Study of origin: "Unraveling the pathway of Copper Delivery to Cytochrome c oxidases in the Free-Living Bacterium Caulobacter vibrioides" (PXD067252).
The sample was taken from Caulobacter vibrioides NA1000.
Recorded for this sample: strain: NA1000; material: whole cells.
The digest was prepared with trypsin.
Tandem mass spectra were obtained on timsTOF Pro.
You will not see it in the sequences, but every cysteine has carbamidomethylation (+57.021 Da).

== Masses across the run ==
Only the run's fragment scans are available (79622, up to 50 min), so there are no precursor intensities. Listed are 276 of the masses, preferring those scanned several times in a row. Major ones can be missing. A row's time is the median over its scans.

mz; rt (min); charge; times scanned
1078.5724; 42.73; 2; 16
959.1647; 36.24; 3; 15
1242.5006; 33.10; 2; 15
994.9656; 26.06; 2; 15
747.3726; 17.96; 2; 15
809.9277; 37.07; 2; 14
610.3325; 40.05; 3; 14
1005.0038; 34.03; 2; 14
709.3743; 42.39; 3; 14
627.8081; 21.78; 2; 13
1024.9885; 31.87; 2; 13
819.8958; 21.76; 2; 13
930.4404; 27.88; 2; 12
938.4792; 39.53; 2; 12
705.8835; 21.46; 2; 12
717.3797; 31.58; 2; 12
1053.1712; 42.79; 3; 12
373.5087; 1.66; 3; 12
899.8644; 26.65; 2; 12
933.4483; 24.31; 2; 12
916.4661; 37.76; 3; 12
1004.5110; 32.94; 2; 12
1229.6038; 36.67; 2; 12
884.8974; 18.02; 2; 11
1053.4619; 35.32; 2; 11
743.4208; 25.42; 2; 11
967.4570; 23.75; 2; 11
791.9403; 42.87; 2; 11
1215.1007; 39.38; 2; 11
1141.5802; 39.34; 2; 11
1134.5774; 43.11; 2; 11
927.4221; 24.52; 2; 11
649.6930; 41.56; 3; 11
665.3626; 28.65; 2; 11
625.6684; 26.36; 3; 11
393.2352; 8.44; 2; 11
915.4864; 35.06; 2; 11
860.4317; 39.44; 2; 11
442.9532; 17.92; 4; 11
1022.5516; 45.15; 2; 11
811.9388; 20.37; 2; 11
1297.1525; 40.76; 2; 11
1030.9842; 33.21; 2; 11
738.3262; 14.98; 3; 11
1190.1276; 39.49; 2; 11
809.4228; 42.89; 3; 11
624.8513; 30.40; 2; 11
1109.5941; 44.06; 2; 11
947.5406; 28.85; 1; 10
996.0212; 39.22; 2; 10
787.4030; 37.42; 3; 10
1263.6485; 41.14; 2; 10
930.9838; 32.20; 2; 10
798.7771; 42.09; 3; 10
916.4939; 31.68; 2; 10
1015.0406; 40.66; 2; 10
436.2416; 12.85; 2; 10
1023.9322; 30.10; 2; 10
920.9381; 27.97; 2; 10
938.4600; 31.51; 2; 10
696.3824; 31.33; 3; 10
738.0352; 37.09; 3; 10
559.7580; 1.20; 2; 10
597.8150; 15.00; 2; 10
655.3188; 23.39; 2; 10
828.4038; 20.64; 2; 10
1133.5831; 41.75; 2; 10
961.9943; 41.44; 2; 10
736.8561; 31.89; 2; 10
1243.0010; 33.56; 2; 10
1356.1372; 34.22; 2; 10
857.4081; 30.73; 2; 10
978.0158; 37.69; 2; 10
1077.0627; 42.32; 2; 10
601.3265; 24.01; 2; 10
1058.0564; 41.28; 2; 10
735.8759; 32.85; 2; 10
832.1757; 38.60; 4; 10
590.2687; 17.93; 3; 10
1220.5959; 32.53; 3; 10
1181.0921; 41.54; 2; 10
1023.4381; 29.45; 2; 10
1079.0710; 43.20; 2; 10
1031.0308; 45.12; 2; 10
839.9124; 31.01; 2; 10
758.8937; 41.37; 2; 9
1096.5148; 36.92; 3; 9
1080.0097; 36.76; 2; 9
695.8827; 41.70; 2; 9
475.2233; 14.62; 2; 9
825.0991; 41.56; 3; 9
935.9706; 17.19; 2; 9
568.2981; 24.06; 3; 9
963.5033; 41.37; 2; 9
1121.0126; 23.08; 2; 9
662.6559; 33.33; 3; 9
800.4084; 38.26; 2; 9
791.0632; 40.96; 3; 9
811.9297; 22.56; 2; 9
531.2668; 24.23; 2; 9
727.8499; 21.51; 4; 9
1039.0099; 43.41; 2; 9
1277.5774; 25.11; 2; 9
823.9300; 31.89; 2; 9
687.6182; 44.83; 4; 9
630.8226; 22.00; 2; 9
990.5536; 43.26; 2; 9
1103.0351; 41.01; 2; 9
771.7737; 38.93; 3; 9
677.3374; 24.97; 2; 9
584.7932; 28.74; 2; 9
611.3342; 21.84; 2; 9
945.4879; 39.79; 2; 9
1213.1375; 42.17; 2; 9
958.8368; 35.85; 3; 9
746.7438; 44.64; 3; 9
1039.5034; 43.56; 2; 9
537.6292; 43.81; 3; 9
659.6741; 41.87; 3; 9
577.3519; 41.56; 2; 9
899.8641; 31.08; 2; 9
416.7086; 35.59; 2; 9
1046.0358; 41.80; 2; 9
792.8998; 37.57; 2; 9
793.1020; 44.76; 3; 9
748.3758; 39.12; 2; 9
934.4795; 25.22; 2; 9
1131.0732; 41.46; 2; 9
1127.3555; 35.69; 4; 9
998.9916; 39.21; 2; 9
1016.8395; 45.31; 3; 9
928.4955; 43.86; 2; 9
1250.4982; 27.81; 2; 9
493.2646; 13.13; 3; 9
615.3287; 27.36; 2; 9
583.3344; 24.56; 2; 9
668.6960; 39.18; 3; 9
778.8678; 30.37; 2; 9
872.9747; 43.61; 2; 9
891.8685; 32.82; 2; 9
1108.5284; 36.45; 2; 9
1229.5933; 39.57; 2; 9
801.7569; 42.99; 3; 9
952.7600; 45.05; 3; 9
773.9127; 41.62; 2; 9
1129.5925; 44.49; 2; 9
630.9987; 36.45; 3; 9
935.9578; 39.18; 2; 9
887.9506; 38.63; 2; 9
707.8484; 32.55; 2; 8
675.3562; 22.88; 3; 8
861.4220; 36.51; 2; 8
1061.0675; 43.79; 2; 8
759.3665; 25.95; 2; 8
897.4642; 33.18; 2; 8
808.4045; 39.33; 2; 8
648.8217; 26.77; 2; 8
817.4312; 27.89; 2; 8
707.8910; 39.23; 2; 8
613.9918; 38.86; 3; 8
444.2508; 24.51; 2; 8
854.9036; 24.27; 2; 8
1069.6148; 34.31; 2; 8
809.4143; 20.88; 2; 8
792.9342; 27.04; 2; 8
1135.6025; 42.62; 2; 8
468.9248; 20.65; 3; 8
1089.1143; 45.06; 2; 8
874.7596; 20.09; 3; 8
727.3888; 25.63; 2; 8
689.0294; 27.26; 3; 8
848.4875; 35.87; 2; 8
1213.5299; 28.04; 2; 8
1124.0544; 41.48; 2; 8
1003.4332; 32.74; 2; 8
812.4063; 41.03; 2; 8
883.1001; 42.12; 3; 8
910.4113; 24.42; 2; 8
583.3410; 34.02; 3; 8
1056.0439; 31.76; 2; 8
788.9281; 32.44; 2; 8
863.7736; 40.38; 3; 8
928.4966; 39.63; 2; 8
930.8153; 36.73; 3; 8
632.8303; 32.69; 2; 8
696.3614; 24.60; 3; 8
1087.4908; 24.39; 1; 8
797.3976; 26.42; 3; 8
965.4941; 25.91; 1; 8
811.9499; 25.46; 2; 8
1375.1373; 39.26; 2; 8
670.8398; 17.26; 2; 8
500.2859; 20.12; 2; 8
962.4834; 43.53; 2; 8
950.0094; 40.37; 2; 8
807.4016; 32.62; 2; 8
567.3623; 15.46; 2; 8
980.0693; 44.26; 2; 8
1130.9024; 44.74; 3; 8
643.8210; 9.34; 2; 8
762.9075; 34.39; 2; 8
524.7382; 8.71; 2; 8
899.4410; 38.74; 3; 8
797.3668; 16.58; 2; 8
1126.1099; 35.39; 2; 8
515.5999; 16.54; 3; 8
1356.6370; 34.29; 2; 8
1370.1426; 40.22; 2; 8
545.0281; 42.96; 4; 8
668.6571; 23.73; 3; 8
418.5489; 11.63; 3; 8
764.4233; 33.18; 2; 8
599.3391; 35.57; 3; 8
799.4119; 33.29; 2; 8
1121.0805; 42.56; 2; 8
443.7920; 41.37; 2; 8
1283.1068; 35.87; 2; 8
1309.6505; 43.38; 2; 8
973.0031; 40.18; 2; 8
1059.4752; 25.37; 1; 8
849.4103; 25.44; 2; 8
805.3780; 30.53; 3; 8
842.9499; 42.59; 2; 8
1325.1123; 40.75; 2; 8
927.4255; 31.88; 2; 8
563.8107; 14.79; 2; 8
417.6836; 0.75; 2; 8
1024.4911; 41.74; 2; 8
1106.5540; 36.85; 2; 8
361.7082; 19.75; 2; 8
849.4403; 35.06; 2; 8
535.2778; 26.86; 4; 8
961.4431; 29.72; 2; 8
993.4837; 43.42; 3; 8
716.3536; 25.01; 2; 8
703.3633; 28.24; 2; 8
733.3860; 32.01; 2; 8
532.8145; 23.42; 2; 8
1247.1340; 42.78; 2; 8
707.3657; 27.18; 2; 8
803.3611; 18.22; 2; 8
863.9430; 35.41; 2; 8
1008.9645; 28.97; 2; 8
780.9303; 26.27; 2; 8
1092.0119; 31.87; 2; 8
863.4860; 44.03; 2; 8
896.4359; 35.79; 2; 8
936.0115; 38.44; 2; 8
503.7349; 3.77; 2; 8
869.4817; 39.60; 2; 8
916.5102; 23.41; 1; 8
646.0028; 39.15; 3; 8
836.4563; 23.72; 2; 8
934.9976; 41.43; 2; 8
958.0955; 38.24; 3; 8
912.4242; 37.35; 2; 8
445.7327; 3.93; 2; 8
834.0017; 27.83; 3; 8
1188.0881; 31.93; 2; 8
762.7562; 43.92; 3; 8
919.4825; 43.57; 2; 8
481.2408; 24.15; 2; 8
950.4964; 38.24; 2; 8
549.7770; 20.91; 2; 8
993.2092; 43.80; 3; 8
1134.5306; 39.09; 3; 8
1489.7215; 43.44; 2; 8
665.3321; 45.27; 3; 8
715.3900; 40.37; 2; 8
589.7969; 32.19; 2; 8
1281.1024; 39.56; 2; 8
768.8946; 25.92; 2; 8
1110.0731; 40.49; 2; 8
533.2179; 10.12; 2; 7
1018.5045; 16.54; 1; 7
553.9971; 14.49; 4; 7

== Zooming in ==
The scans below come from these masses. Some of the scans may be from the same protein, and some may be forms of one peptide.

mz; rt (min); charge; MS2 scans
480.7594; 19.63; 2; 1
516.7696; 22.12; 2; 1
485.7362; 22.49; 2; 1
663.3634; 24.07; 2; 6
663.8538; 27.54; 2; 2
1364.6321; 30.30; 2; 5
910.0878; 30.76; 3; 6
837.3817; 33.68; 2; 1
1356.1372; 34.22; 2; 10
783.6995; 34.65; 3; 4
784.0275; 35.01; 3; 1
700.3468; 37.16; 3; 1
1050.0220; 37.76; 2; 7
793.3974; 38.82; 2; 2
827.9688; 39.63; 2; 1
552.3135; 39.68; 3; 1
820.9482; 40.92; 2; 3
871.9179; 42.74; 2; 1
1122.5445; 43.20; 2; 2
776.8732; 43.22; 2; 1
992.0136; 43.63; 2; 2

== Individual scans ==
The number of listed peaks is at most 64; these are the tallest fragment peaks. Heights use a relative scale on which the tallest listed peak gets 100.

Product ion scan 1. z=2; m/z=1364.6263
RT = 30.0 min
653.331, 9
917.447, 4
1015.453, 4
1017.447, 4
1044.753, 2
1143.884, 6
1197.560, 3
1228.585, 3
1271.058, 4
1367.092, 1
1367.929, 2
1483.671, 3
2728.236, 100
Top hit: VDVNQGTTDVDSPTAAAAGGTM[Oxidation]N[Deamidated]YVTR (0.55)
Peak assignments:
653.33: y(5)
1015.45: y(9)
1228.59: y(12)
1483.67: b(15)-NH3
2728.24: precursor

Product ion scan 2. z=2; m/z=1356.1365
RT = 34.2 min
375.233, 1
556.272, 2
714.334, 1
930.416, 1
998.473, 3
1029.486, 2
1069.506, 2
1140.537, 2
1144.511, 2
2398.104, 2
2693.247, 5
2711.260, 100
Top hit: VDVNQGTTDVDSPTAAAAGGTMNYVTR (0.90)
Peak assignments:
375.23: y(3)
556.27: b(5)
714.33: b(7)
930.42: b(9)
998.47: y(9)
1029.49: b(10)
1069.51: y(10)
1140.54: y(11)
1144.51: b(11)
2398.10: y(24)
2711.26: precursor

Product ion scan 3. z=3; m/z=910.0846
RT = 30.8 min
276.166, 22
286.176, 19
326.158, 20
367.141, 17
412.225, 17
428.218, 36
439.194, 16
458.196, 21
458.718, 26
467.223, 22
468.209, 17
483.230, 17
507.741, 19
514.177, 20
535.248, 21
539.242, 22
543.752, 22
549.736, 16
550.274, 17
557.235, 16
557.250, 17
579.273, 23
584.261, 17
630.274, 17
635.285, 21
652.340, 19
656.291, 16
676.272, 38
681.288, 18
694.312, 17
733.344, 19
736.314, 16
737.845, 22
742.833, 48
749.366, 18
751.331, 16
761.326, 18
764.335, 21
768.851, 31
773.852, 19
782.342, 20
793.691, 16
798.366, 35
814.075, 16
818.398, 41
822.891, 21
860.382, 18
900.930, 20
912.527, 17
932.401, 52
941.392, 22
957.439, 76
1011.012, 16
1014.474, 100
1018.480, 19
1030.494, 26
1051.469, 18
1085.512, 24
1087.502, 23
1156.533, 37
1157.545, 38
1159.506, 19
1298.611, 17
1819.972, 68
Top hit: VDVNQ[Deamidated]GTTDVDSPTAAAAGGTM[Oxidation]NYVTR (0.45); VDVN[Deamidated]QGTTDVDSPTAAAAGGTM[Oxidation]NYVTR (0.35)
The peaks do not settle the modification site.
Peak assignments for the first candidate:
276.17: y(2)
286.18: a(3)
428.22: b(4)
507.74: y(9)++
539.24: b(5)-H2O
557.25: b(5)
652.34: y(5)
782.34: y(6)-NH3
798.37: b(8)-H2O
957.44: y(8)
1014.47: y(9)
1085.51: y(10)
1156.53: y(11)
1157.55: y(11) 13C
1298.61: y(13)

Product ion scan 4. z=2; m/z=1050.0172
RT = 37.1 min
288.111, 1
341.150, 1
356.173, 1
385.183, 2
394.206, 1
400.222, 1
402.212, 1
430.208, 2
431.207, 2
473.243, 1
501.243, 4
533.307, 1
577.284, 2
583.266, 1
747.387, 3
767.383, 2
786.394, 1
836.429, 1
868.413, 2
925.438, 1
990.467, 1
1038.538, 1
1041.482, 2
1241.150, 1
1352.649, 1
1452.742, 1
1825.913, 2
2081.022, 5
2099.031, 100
Top hit: WSGVAFVDAGAIGTHETPQR (0.90)
Peak assignments:
402.21: a(4)
430.21: b(4)
501.24: b(5)
747.39: b(7)
767.38: y(6)
868.41: y(7)
925.44: y(8)
990.47: b(10)
1038.54: y(9)
1352.65: y(13)
1825.91: y(18)
2099.03: precursor

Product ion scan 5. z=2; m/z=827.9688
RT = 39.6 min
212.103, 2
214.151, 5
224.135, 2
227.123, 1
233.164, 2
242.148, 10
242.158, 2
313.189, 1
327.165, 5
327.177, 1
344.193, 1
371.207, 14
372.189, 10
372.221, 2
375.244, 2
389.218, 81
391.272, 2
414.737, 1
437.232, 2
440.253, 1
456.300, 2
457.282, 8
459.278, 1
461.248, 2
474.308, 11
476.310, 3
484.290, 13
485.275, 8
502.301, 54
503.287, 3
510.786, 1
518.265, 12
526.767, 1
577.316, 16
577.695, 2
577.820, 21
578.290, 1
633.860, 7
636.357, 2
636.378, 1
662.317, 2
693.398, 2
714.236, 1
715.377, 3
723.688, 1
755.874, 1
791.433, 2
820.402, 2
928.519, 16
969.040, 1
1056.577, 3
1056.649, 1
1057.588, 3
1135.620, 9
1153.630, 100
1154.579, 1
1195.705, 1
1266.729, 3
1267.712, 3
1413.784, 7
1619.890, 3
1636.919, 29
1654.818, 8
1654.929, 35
Top hit: QIFIPQTPLVGSAQR (0.99)
Peak assignments:
214.15: a(2)
242.15: b(2)
327.17: internal PQT
371.21: b(3)-H2O
372.19: b(3)-NH3
389.22: b(3)
461.25: y(4)
474.31: a(4)
484.29: b(4)-H2O
485.28: b(4)-NH3
502.30: b(4)
518.27: y(5)
577.32: y(11)++
577.82: y(11)++ 13C
633.86: y(12)++
928.52: y(9)
1056.58: y(10)
1057.59: y(10) 13C
1135.62: y(11)-H2O
1153.63: y(11)
1413.78: y(13)
1654.93: precursor

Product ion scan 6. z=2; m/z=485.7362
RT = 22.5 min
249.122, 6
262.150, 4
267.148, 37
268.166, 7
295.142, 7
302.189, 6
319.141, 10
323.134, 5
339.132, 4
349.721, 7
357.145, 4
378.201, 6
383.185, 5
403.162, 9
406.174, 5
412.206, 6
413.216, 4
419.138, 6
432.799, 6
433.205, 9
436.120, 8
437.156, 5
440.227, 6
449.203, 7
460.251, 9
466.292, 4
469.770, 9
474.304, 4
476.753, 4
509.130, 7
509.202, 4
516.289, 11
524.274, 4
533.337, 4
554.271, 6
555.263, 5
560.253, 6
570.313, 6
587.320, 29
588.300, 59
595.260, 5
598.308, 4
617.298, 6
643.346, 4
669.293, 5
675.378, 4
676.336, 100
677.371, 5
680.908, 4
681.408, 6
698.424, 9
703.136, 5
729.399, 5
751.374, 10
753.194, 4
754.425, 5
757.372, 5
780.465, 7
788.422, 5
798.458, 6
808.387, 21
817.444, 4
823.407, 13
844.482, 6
Top hit: no peptide assigned

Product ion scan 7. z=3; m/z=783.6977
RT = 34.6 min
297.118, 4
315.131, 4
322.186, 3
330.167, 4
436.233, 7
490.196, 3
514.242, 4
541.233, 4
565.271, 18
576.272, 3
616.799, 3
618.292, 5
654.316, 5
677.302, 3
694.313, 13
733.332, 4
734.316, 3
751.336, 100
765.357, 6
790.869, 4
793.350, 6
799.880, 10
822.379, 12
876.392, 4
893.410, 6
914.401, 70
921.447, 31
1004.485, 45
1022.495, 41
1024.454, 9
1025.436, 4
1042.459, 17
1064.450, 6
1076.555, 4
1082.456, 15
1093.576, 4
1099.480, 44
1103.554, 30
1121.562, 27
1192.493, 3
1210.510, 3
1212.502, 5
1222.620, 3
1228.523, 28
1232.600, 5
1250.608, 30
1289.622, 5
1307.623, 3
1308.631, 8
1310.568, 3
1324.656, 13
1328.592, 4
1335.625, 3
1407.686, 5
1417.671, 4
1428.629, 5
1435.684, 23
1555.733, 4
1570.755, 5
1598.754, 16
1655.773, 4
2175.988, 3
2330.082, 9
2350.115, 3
Top hit: KPYNDFGVTVEGQYGEENFR (0.99)
Peak assignments:
297.12: internal EGQ-H2O
315.13: internal EGQ
322.19: y(2)
330.17: internal TVE
436.23: y(3)
490.20: internal PYND
541.23: y(9)-H2O++
565.27: y(4)
616.80: b(11)-H2O++
618.29: b(5)
654.32: b(12)++
694.31: y(5)
733.33: y(6)-H2O
734.32: y(6)-NH3
751.34: y(6)
765.36: b(6)
790.87: b(14)-H2O++
799.88: b(14)++
822.38: b(7)
914.40: y(7)
921.45: b(8)
1004.49: b(9)-H2O
1022.50: b(9)
1024.45: y(8)-H2O
1025.44: y(8)-NH3
1042.46: y(8)
1082.46: y(9)-NH3
1099.48: y(9)
1103.55: b(10)-H2O
1121.56: b(10)
1210.51: y(10)-H2O
1228.52: y(10)
1232.60: b(11)-H2O
1250.61: b(11)
1289.62: b(12)-H2O
1307.62: b(12)
1310.57: y(11)-NH3
1407.69: a(13)
1417.67: b(13)-H2O
1428.63: y(12)
1435.68: b(13)
1570.76: a(14)
1598.75: b(14)
1655.77: b(15)

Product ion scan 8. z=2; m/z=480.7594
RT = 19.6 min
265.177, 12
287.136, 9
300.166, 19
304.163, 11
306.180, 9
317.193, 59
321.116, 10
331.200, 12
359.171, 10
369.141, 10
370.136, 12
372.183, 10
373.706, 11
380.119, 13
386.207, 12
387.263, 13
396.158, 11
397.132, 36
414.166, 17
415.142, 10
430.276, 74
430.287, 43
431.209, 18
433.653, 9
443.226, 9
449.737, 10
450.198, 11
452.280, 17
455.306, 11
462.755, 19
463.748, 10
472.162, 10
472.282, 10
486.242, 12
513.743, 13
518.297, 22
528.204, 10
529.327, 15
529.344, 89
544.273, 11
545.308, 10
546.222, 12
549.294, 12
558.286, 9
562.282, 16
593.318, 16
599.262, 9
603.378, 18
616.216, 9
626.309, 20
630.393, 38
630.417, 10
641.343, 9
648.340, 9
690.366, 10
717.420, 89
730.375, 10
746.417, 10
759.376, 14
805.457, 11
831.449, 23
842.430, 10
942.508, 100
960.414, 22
Top hit: QDSTVLAAR (0.99)
Peak assignments:
265.18: y(5)++
300.17: y(3)-NH3
317.19: y(3)
414.17: b(4)-H2O
415.14: b(4)-NH3
430.28: y(4)
529.34: y(5)
626.31: b(6)-H2O
630.39: y(6)
717.42: y(7)

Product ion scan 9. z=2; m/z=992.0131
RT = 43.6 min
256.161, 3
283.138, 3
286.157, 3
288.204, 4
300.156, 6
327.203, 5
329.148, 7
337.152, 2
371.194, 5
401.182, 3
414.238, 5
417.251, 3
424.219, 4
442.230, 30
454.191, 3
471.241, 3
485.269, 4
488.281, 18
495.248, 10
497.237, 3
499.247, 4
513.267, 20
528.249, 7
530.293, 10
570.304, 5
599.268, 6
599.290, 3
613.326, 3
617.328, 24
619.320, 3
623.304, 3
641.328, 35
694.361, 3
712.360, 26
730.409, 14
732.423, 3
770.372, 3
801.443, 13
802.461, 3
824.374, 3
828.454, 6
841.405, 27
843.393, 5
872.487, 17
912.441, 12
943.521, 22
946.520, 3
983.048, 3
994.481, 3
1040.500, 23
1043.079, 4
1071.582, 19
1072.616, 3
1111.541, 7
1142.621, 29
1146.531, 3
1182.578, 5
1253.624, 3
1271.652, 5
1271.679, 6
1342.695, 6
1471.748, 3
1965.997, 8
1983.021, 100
Top hit: AAADLAQAEAQAAALEAELR (0.99)
Peak assignments:
288.20: y(2)
300.16: internal ADL
327.20: internal AAAL
329.15: b(4)
371.19: internal AADL
414.24: a(5)
417.25: y(3)
424.22: b(5)-H2O
442.23: b(5)
485.27: a(6)
488.28: y(4)
513.27: b(6)
613.33: a(7)
617.33: y(5)
641.33: b(7)
694.36: b(8)-H2O
712.36: b(8)
730.41: y(6)
801.44: y(7)
824.37: b(9)-NH3
841.41: b(9)
872.49: y(8)
912.44: b(10)
943.52: y(9)
1040.50: b(11)
1071.58: y(10)
1111.54: b(12)
1142.62: y(11)
1182.58: b(13)
1253.62: b(14)
1271.65: y(12)
1342.70: y(13)
1983.02: precursor

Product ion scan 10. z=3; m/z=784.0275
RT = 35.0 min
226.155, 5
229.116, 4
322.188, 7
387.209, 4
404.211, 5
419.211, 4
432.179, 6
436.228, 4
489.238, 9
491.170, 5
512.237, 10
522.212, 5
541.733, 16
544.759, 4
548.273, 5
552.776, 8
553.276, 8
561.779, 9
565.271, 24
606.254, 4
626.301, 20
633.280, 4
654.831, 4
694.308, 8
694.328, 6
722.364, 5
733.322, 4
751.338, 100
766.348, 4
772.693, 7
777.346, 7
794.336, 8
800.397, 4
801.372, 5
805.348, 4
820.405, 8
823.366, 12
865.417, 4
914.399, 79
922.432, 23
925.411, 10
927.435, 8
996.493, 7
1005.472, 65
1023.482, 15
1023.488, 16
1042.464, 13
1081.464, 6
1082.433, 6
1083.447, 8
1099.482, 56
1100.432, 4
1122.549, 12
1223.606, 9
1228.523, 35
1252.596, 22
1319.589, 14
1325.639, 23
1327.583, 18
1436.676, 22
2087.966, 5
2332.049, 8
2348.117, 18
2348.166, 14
Compared with scan 7, the neutral mass is about 0.99 Da heavier. Recurring here: scan 7's y(3), y(4), y(5), y(6), y(7), y(8), y(9) and y(10). Shifted by that mass: that scan's b(6) to 766.35, b(7) to 823.37, b(8) to 922.43, b(9) to 1023.48, b(10) to 1122.55.
Top hit: KPYN[Deamidated]DFGVTVEGQYGEENFR (0.95)
Peak assignments:
226.16: b(2)
322.19: y(2)
419.21: y(3)-NH3
436.23: y(3)
512.24: b(9)++
541.73: y(9)-NH3++
552.78: b(10)-H2O++
553.28: b(10)-H2O++ 13C
561.78: b(10)++
565.27: y(4)
606.25: y(10)-NH3++
626.30: b(11)++
694.31: y(5)
733.32: y(6)-H2O
751.34: y(6)
766.35: b(6)
805.35: b(7)-H2O
823.37: b(7)
914.40: y(7)
922.43: b(8)
1005.47: b(9)-H2O
1023.48: b(9)
1042.46: y(8)
1081.46: y(9)-H2O
1099.48: y(9)
1122.55: b(10)
1228.52: y(10)
1327.58: y(11)
1436.68: b(13)

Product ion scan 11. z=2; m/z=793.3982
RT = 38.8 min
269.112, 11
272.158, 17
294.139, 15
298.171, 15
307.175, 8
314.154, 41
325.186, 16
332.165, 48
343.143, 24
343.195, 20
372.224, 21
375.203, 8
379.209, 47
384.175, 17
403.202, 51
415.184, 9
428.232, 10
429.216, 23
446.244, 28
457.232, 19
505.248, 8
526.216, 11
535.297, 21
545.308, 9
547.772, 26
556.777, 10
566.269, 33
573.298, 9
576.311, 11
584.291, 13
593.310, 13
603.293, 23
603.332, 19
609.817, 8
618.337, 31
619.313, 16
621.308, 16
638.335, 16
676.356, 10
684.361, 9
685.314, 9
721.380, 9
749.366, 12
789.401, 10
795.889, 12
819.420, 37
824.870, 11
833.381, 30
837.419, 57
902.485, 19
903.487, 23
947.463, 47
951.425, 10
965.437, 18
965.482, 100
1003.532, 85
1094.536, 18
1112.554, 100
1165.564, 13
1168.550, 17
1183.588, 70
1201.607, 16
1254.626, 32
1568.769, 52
Top hit: MSLAAFQSNTGVGFR (0.99)
Peak assignments:
314.15: b(3)-H2O
332.17: b(3)
379.21: y(3)
403.20: b(4)
535.30: y(5)
547.77: y(10)-H2O++
556.78: y(10)++
593.31: a(6)
603.29: b(6)-H2O
618.34: y(6)-H2O
621.31: b(6)
684.36: y(13)++
749.37: b(7)
819.42: y(8)-H2O
837.42: y(8)
947.46: y(9)-H2O
965.48: y(9)
1094.54: y(10)-H2O
1112.55: y(10)
1183.59: y(11)
1254.63: y(12)

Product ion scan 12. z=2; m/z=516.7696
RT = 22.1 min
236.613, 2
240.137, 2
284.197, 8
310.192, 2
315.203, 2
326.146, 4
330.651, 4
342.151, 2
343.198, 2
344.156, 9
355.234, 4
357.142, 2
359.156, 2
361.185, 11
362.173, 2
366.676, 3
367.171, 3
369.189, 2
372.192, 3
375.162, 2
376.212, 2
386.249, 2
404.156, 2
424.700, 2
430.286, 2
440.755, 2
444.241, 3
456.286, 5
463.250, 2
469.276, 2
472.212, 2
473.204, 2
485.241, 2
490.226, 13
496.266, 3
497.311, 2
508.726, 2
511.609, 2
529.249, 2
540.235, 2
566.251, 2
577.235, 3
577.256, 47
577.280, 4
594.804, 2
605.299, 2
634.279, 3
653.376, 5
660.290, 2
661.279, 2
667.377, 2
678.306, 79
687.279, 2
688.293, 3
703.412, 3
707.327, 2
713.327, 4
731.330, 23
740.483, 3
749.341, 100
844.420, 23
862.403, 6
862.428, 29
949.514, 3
Top hit: GLIATSEGER (0.99)
Peak assignments:
284.20: b(3)
330.65: y(6)-H2O++
344.16: y(3)-NH3
355.23: b(4)
361.19: y(3)
456.29: b(5)
472.21: y(4)-H2O
473.20: y(4)-NH3
490.23: y(4)
577.26: y(5)
660.29: y(6)-H2O
661.28: y(6)-NH3
678.31: y(6)
731.33: y(7)-H2O
749.34: y(7)
844.42: y(8)-H2O
862.43: y(8)

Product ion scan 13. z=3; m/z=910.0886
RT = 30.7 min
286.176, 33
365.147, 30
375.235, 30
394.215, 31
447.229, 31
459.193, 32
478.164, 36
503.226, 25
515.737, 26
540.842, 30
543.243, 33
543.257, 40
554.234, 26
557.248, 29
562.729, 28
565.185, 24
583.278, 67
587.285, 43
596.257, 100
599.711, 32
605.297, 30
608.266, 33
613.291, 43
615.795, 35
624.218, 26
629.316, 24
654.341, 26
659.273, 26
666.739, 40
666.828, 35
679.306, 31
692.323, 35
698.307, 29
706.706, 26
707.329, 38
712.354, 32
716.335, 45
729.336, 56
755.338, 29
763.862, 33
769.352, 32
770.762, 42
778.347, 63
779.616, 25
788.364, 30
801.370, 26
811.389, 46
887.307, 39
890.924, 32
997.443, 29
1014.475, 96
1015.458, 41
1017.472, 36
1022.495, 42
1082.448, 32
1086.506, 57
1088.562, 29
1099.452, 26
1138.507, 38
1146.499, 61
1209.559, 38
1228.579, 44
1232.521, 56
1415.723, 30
Top hit: VDVNQGTTDVDSPTAAAAGGTM[Oxidation]N[Deamidated]YVTR (0.30)
Peak assignments:
286.18: a(3)
375.24: y(3)
596.26: b(6)-NH3
613.29: b(6)
692.32: y(14)-NH3++
890.92: y(18)-H2O++
997.44: y(9)-H2O
1015.46: y(9)
1022.50: y(10)-CH4SO
1086.51: y(10)
1228.58: y(12)

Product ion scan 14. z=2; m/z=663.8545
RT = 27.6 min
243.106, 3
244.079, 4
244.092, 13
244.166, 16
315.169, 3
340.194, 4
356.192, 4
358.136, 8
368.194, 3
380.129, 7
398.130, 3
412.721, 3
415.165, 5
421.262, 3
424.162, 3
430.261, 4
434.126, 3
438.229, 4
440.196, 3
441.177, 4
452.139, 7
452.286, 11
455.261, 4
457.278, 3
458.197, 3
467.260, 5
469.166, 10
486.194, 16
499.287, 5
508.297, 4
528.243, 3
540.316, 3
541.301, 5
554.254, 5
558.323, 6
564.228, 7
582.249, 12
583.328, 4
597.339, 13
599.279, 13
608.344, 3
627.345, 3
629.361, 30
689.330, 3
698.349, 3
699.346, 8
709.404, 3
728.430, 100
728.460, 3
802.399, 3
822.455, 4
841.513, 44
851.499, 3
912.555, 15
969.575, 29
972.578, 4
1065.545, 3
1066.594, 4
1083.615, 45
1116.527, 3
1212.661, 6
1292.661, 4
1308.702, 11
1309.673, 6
Top hit: NQ[Deamidated]NGAIVAQSVPK (0.90); N[Deamidated]QNGAIVAQSVPK (0.10)
The peaks do not settle the modification site.
Peak assignments for the first candidate:
244.09: b(2)
244.17: y(2)
315.17: internal QSV
356.19: internal NGAI
358.14: b(3)
398.13: b(4)-NH3
421.26: y(8)++
430.26: y(4)
458.20: a(5)
469.17: b(5)-NH3
486.19: b(5)
540.32: y(5)-H2O
541.30: y(5)-NH3
558.32: y(5)
582.25: b(6)-NH3
599.28: b(6)
629.36: y(6)
698.35: b(7)
728.43: y(7)
841.51: y(8)
912.56: y(9)
969.58: y(10)
1065.55: b(11)-H2O
1066.59: y(11)-NH3
1083.62: y(11)
1212.66: y(12)

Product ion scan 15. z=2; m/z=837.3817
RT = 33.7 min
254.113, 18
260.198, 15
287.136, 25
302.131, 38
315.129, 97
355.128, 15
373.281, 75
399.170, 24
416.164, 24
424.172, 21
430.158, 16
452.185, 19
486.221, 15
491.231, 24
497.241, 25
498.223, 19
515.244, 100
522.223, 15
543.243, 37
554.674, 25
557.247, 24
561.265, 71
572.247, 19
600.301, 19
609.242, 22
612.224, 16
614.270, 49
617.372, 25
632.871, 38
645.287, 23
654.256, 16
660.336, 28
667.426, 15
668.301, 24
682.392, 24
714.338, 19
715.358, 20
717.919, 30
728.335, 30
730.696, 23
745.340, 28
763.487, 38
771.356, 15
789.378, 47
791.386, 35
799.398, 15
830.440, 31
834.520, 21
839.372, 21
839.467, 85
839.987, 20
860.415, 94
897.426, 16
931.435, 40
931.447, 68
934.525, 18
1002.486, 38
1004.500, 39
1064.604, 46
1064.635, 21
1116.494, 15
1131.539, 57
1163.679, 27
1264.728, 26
Top hit: GEQDLEAAAEVAAEDR (0.99)
Peak assignments:
287.14: a(3)
315.13: b(3)
430.16: b(4)
486.22: internal EQDL
515.24: a(5)
543.24: b(5)
561.27: y(5)
660.34: y(6)
771.36: y(7)-H2O
789.38: y(7)
860.42: y(8)
931.45: y(9)
1002.49: y(10)
1131.54: y(11)

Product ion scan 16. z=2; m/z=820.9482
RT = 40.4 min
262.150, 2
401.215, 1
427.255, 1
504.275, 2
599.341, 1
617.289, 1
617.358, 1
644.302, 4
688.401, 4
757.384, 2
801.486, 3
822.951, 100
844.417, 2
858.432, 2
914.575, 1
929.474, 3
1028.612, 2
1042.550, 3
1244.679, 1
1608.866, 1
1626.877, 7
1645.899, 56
Top hit: LALETALATLPEDQR (0.90)
Peak assignments:
427.26: b(4)
599.34: b(6)
644.30: y(5)
757.38: y(6)
858.43: y(7)
929.47: y(8)
1042.55: y(9)

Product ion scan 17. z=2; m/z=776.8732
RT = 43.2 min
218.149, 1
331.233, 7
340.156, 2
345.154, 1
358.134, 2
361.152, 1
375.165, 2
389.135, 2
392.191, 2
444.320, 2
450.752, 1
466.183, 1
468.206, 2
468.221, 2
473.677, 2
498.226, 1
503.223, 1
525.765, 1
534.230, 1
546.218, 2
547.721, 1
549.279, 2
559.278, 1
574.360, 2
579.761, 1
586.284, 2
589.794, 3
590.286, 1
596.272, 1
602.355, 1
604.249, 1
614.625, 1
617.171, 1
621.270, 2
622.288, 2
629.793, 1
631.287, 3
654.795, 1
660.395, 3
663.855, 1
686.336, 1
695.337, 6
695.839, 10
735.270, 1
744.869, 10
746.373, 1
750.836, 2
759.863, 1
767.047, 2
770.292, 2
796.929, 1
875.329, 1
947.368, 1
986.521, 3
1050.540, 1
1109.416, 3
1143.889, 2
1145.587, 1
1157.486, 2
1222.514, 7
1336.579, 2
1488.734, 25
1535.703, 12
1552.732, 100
Top hit: YPNQQM[Oxidation]DSELIAK (0.99)
Peak assignments:
218.15: y(2)
331.23: y(3)
358.13: b(3)-NH3
375.17: b(3)
444.32: y(4)
503.22: b(4)
525.77: y(9)++
589.79: y(10)++
631.29: b(5)
660.40: y(6)
686.34: y(12)-H2O++
695.34: y(12)++
695.84: y(12)++ 13C
744.87: precursor-CH4SO++
875.33: b(7)-H2O
986.52: y(9)-CH4SO
1109.42: b(9)
1222.51: b(10)
1552.73: precursor

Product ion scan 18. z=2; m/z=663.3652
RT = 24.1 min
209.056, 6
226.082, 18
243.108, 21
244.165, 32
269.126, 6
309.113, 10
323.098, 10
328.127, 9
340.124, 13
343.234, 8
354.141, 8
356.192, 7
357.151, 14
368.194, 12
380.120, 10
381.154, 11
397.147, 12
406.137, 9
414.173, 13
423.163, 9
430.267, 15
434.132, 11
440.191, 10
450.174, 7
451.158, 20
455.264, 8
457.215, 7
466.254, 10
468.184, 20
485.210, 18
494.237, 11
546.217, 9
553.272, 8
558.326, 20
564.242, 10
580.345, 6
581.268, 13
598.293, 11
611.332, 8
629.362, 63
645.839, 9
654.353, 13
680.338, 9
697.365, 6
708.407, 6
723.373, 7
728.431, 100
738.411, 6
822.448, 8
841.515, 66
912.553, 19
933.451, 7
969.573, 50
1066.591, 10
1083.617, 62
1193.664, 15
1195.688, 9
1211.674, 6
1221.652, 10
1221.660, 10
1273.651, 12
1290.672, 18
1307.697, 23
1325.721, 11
Relative to scan 14, the neutral mass is about 0.98 Da lighter. Shared peaks include scan 14's y(4), y(5), y(6), y(7), y(8), y(9), y(10) and y(11). Moved by the same mass: scan 14's b(2) to 243.11, b(3) to 357.15, b(5) to 485.21, b(6) to 598.29, b(7) to 697.37.
Top hit: NQNGAIVAQSVPK (0.99)
Peak assignments:
226.08: b(2)-NH3
243.11: b(2)
244.17: y(2)
340.12: b(3)-NH3
343.23: y(3)
356.19: internal NGAI
357.15: b(3)
397.15: b(4)-NH3
414.17: b(4)
430.27: y(4)
457.22: a(5)
468.18: b(5)-NH3
485.21: b(5)
558.33: y(5)
581.27: b(6)-NH3
598.29: b(6)
629.36: y(6)
654.35: precursor-H2O++
680.34: b(7)-NH3
697.37: b(7)
728.43: y(7)
841.52: y(8)
912.55: y(9)
969.57: y(10)
1066.59: y(11)-NH3
1083.62: y(11)
1193.66: y(12)-H2O
1211.67: y(12)
1325.72: precursor

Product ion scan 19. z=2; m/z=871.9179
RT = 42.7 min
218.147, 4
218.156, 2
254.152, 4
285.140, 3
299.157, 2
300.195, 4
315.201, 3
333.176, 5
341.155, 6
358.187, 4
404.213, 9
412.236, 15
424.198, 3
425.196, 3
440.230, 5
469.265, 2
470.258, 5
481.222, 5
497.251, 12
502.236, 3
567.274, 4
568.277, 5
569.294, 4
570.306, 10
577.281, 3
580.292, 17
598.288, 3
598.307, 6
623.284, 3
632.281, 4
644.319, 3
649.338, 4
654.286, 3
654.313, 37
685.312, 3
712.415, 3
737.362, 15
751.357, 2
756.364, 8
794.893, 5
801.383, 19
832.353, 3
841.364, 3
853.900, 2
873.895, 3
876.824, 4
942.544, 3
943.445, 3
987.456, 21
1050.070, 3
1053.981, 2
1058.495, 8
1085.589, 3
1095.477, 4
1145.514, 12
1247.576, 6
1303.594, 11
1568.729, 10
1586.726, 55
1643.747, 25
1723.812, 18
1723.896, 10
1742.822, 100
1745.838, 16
Top hit: VGPWGTSAWFSYAN[Deamidated]AK (0.98)
Peak assignments:
218.15: y(2)
254.15: b(3)
333.18: y(3)
404.21: y(4)
412.24: a(4)
440.23: b(4)
497.25: b(5)
567.27: y(5)
570.31: a(6)
580.29: b(6)-H2O
598.31: b(6)
654.31: y(6)
756.36: b(8)
801.38: y(7)
987.46: y(8)
1058.50: y(9)
1145.51: y(10)
1303.59: y(12)
1568.73: y(14)-H2O
1586.73: y(14)
1643.75: y(15)
1742.82: precursor

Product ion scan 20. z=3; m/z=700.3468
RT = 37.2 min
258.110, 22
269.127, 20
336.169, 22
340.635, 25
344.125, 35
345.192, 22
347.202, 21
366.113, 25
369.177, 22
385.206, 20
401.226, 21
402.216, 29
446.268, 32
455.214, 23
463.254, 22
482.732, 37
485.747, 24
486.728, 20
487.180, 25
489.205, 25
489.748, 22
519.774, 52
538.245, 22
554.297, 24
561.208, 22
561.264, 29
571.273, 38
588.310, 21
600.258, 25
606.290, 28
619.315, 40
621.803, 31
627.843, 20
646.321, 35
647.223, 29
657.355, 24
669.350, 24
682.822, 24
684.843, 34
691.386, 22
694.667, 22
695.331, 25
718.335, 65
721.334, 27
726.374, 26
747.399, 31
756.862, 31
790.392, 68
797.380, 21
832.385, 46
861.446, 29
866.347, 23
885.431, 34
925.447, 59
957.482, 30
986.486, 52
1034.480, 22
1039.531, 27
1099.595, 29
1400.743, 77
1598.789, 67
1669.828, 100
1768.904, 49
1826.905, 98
Top hit: WSGVAFVDAGAIGTHETPQR (0.90)
Peak assignments:
519.77: y(9)++
619.32: y(12)++
694.67: precursor-NH3+++
726.37: y(14)++
925.45: y(8)
1598.79: b(16)
1669.83: y(16)
1768.90: y(17)

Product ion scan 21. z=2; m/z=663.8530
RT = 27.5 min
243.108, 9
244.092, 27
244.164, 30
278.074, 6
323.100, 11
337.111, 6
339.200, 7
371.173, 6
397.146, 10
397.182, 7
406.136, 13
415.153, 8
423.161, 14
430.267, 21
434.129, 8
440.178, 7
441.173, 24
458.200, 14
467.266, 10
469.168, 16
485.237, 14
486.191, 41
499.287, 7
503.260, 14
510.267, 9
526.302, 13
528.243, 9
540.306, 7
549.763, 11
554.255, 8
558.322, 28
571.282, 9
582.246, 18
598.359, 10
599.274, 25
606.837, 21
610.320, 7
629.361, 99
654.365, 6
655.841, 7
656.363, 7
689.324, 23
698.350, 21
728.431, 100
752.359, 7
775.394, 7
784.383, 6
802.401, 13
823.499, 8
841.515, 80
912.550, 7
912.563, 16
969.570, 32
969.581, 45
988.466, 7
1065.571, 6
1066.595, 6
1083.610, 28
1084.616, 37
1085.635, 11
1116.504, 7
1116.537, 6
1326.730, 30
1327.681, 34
The same precursor as scan 14 and at about the same time. Shared peaks include that scan's y(4), y(5), y(6), y(7), y(8), y(9), y(10) and y(11).
Top hit: NQ[Deamidated]NGAIVAQSVPK (0.55); N[Deamidated]QNGAIVAQSVPK (0.40)
The peaks do not settle the modification site.
Peak assignments for the first candidate:
243.11: internal NGA
244.09: b(2)
244.16: y(2)
397.15: b(4)-H2O
415.15: b(4)
430.27: y(4)
458.20: a(5)
469.17: b(5)-NH3
486.19: b(5)
540.31: y(5)-H2O
558.32: y(5)
571.28: a(6)
582.25: b(6)-NH3
599.27: b(6)
606.84: y(12)++
629.36: y(6)
698.35: b(7)
728.43: y(7)
752.36: b(8)-NH3
823.50: y(8)-H2O
841.52: y(8)
912.55: y(9)
969.57: y(10)
1066.60: y(11)-NH3
1083.61: y(11)
1084.62: y(11) 13C

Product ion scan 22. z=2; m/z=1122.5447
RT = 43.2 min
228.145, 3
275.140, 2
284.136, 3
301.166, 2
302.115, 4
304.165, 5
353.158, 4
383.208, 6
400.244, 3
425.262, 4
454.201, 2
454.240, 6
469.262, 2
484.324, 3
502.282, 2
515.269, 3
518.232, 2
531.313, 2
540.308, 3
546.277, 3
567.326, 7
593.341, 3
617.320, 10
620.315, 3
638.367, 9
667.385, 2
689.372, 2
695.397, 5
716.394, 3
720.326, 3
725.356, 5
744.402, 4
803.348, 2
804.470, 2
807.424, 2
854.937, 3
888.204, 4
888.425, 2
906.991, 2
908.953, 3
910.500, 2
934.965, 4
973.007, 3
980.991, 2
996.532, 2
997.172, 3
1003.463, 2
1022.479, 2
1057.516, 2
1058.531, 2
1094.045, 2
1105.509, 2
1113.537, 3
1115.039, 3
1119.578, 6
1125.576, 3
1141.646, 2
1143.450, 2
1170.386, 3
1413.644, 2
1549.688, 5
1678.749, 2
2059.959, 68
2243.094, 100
Top hit: LAPWVAGDVYDPEDVAELER (0.90)
Peak assignments:
304.17: y(2)
383.21: internal PWV
567.33: b(5)
617.32: y(5)
638.37: b(6)
695.40: b(7)
716.39: y(6)
1057.52: y(9)
1113.54: precursor-H2O++
1413.64: b(13)
1549.69: y(13)
2059.96: y(18)

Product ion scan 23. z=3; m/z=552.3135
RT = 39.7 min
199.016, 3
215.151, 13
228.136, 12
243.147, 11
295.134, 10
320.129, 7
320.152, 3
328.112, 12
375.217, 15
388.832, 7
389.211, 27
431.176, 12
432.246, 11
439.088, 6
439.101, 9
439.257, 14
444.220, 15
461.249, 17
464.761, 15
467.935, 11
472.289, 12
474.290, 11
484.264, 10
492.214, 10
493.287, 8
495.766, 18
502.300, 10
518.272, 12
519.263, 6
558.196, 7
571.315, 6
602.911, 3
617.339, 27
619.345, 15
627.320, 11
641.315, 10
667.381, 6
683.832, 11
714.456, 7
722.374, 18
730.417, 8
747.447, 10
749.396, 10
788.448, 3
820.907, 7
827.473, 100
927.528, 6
Same neutral mass as scan 5, in a different charge state and at about the same time. Recurring here: scan 5's b(3), b(4), y(4) and y(5).
Top hit: QIFIPQTPLVGSAQR (0.99)
Peak assignments:
389.21: b(3)
444.22: y(4)-NH3
461.25: y(4)
464.76: y(9)++
502.30: b(4)
518.27: y(5)
617.34: y(6)
730.42: y(7)
827.47: y(8)

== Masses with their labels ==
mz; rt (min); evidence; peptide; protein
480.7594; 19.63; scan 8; QDSTVLAAR; Translocation and assembly module subunit TamA (A0A0H3C7Z3)
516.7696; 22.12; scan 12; GLIATSEGER; Outer membrane protein oprM (A0A0H3CB93)
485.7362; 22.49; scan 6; unassigned; -
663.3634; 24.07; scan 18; NQNGAIVAQSVPK; TonB-dependent receptor (A0A0H3C4Q2)
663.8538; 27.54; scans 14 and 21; NQ[Deamidated]NGAIVAQSVPK (site uncertain); TonB-dependent receptor (A0A0H3C4Q2)
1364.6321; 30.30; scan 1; VDVNQGTTDVDSPTAAAAGGTM[Oxidation]N[Deamidated]YVTR (uncertain); TonB-dependent receptor (A0A0H3C4Q2), if the peptide is right
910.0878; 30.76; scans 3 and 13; VDVNQ[Deamidated]GTTDVDSPTAAAAGGTM[Oxidation]NYVTR (site uncertain); TonB-dependent receptor (A0A0H3C4Q2)
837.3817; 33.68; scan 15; GEQDLEAAAEVAAEDR; RNA polymerase sigma factor (A0A0H3C8T2)
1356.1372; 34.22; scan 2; VDVNQGTTDVDSPTAAAAGGTMNYVTR; TonB-dependent receptor (A0A0H3C4Q2)
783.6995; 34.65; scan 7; KPYNDFGVTVEGQYGEENFR; TonB-dependent receptor (A0A0H3C4Q2)
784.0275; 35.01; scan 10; KPYN[Deamidated]DFGVTVEGQYGEENFR; TonB-dependent receptor (A0A0H3C4Q2)
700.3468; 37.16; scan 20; WSGVAFVDAGAIGTHETPQR; Translocation and assembly module subunit TamA (A0A0H3C7Z3)
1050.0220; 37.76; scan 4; WSGVAFVDAGAIGTHETPQR; Translocation and assembly module subunit TamA (A0A0H3C7Z3)
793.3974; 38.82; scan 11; MSLAAFQSNTGVGFR; TonB-dependent receptor (A0A0H3C4Q2)
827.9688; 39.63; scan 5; QIFIPQTPLVGSAQR; Outer membrane protein oprM (A0A0H3CB93)
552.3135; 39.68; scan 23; QIFIPQTPLVGSAQR; Outer membrane protein oprM (A0A0H3CB93)
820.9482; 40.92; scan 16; LALETALATLPEDQR; RNA polymerase sigma factor (A0A0H3C8T2)
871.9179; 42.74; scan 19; VGPWGTSAWFSYAN[Deamidated]AK; TonB-dependent receptor (A0A0H3C4Q2)
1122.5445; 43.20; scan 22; LAPWVAGDVYDPEDVAELER; Translocation and assembly module subunit TamA (A0A0H3C7Z3)
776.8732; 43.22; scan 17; YPNQQM[Oxidation]DSELIAK; TonB-dependent receptor (A0A0H3C4Q2)
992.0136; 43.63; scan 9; AAADLAQAEAQAAALEAELR; Outer membrane protein oprM (A0A0H3CB93)

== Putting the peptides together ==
- Scans 2, 3, 7, 10, 11, 14, 17, 18, 19 and 21: 6 peptides of TonB-dependent receptor (CCNA_00210, A0A0H3C4Q2). These scans cover residues 45-57, 129-188, 199-214 and 261-275 of its 803 residues. Scans 1 and 13 may belong here too.
- Scans 4, 8, 20 and 22: 3 peptides of Translocation and assembly module subunit TamA (CCNA_01675, A0A0H3C7Z3). These scans cover residues 213-232, 454-462 and 528-547 of its 594 residues.
- Scans 5, 9, 12 and 23: 3 peptides of Outer membrane protein oprM (CCNA_03299, A0A0H3CB93). These scans cover residues 114-128 and 234-263 of its 503 residues.
- Scans 15 and 16: 2 peptides of RNA polymerase sigma factor (CCNA_01718, A0A0H3C8T2). These scans cover residues 95-125 of its 171 residues.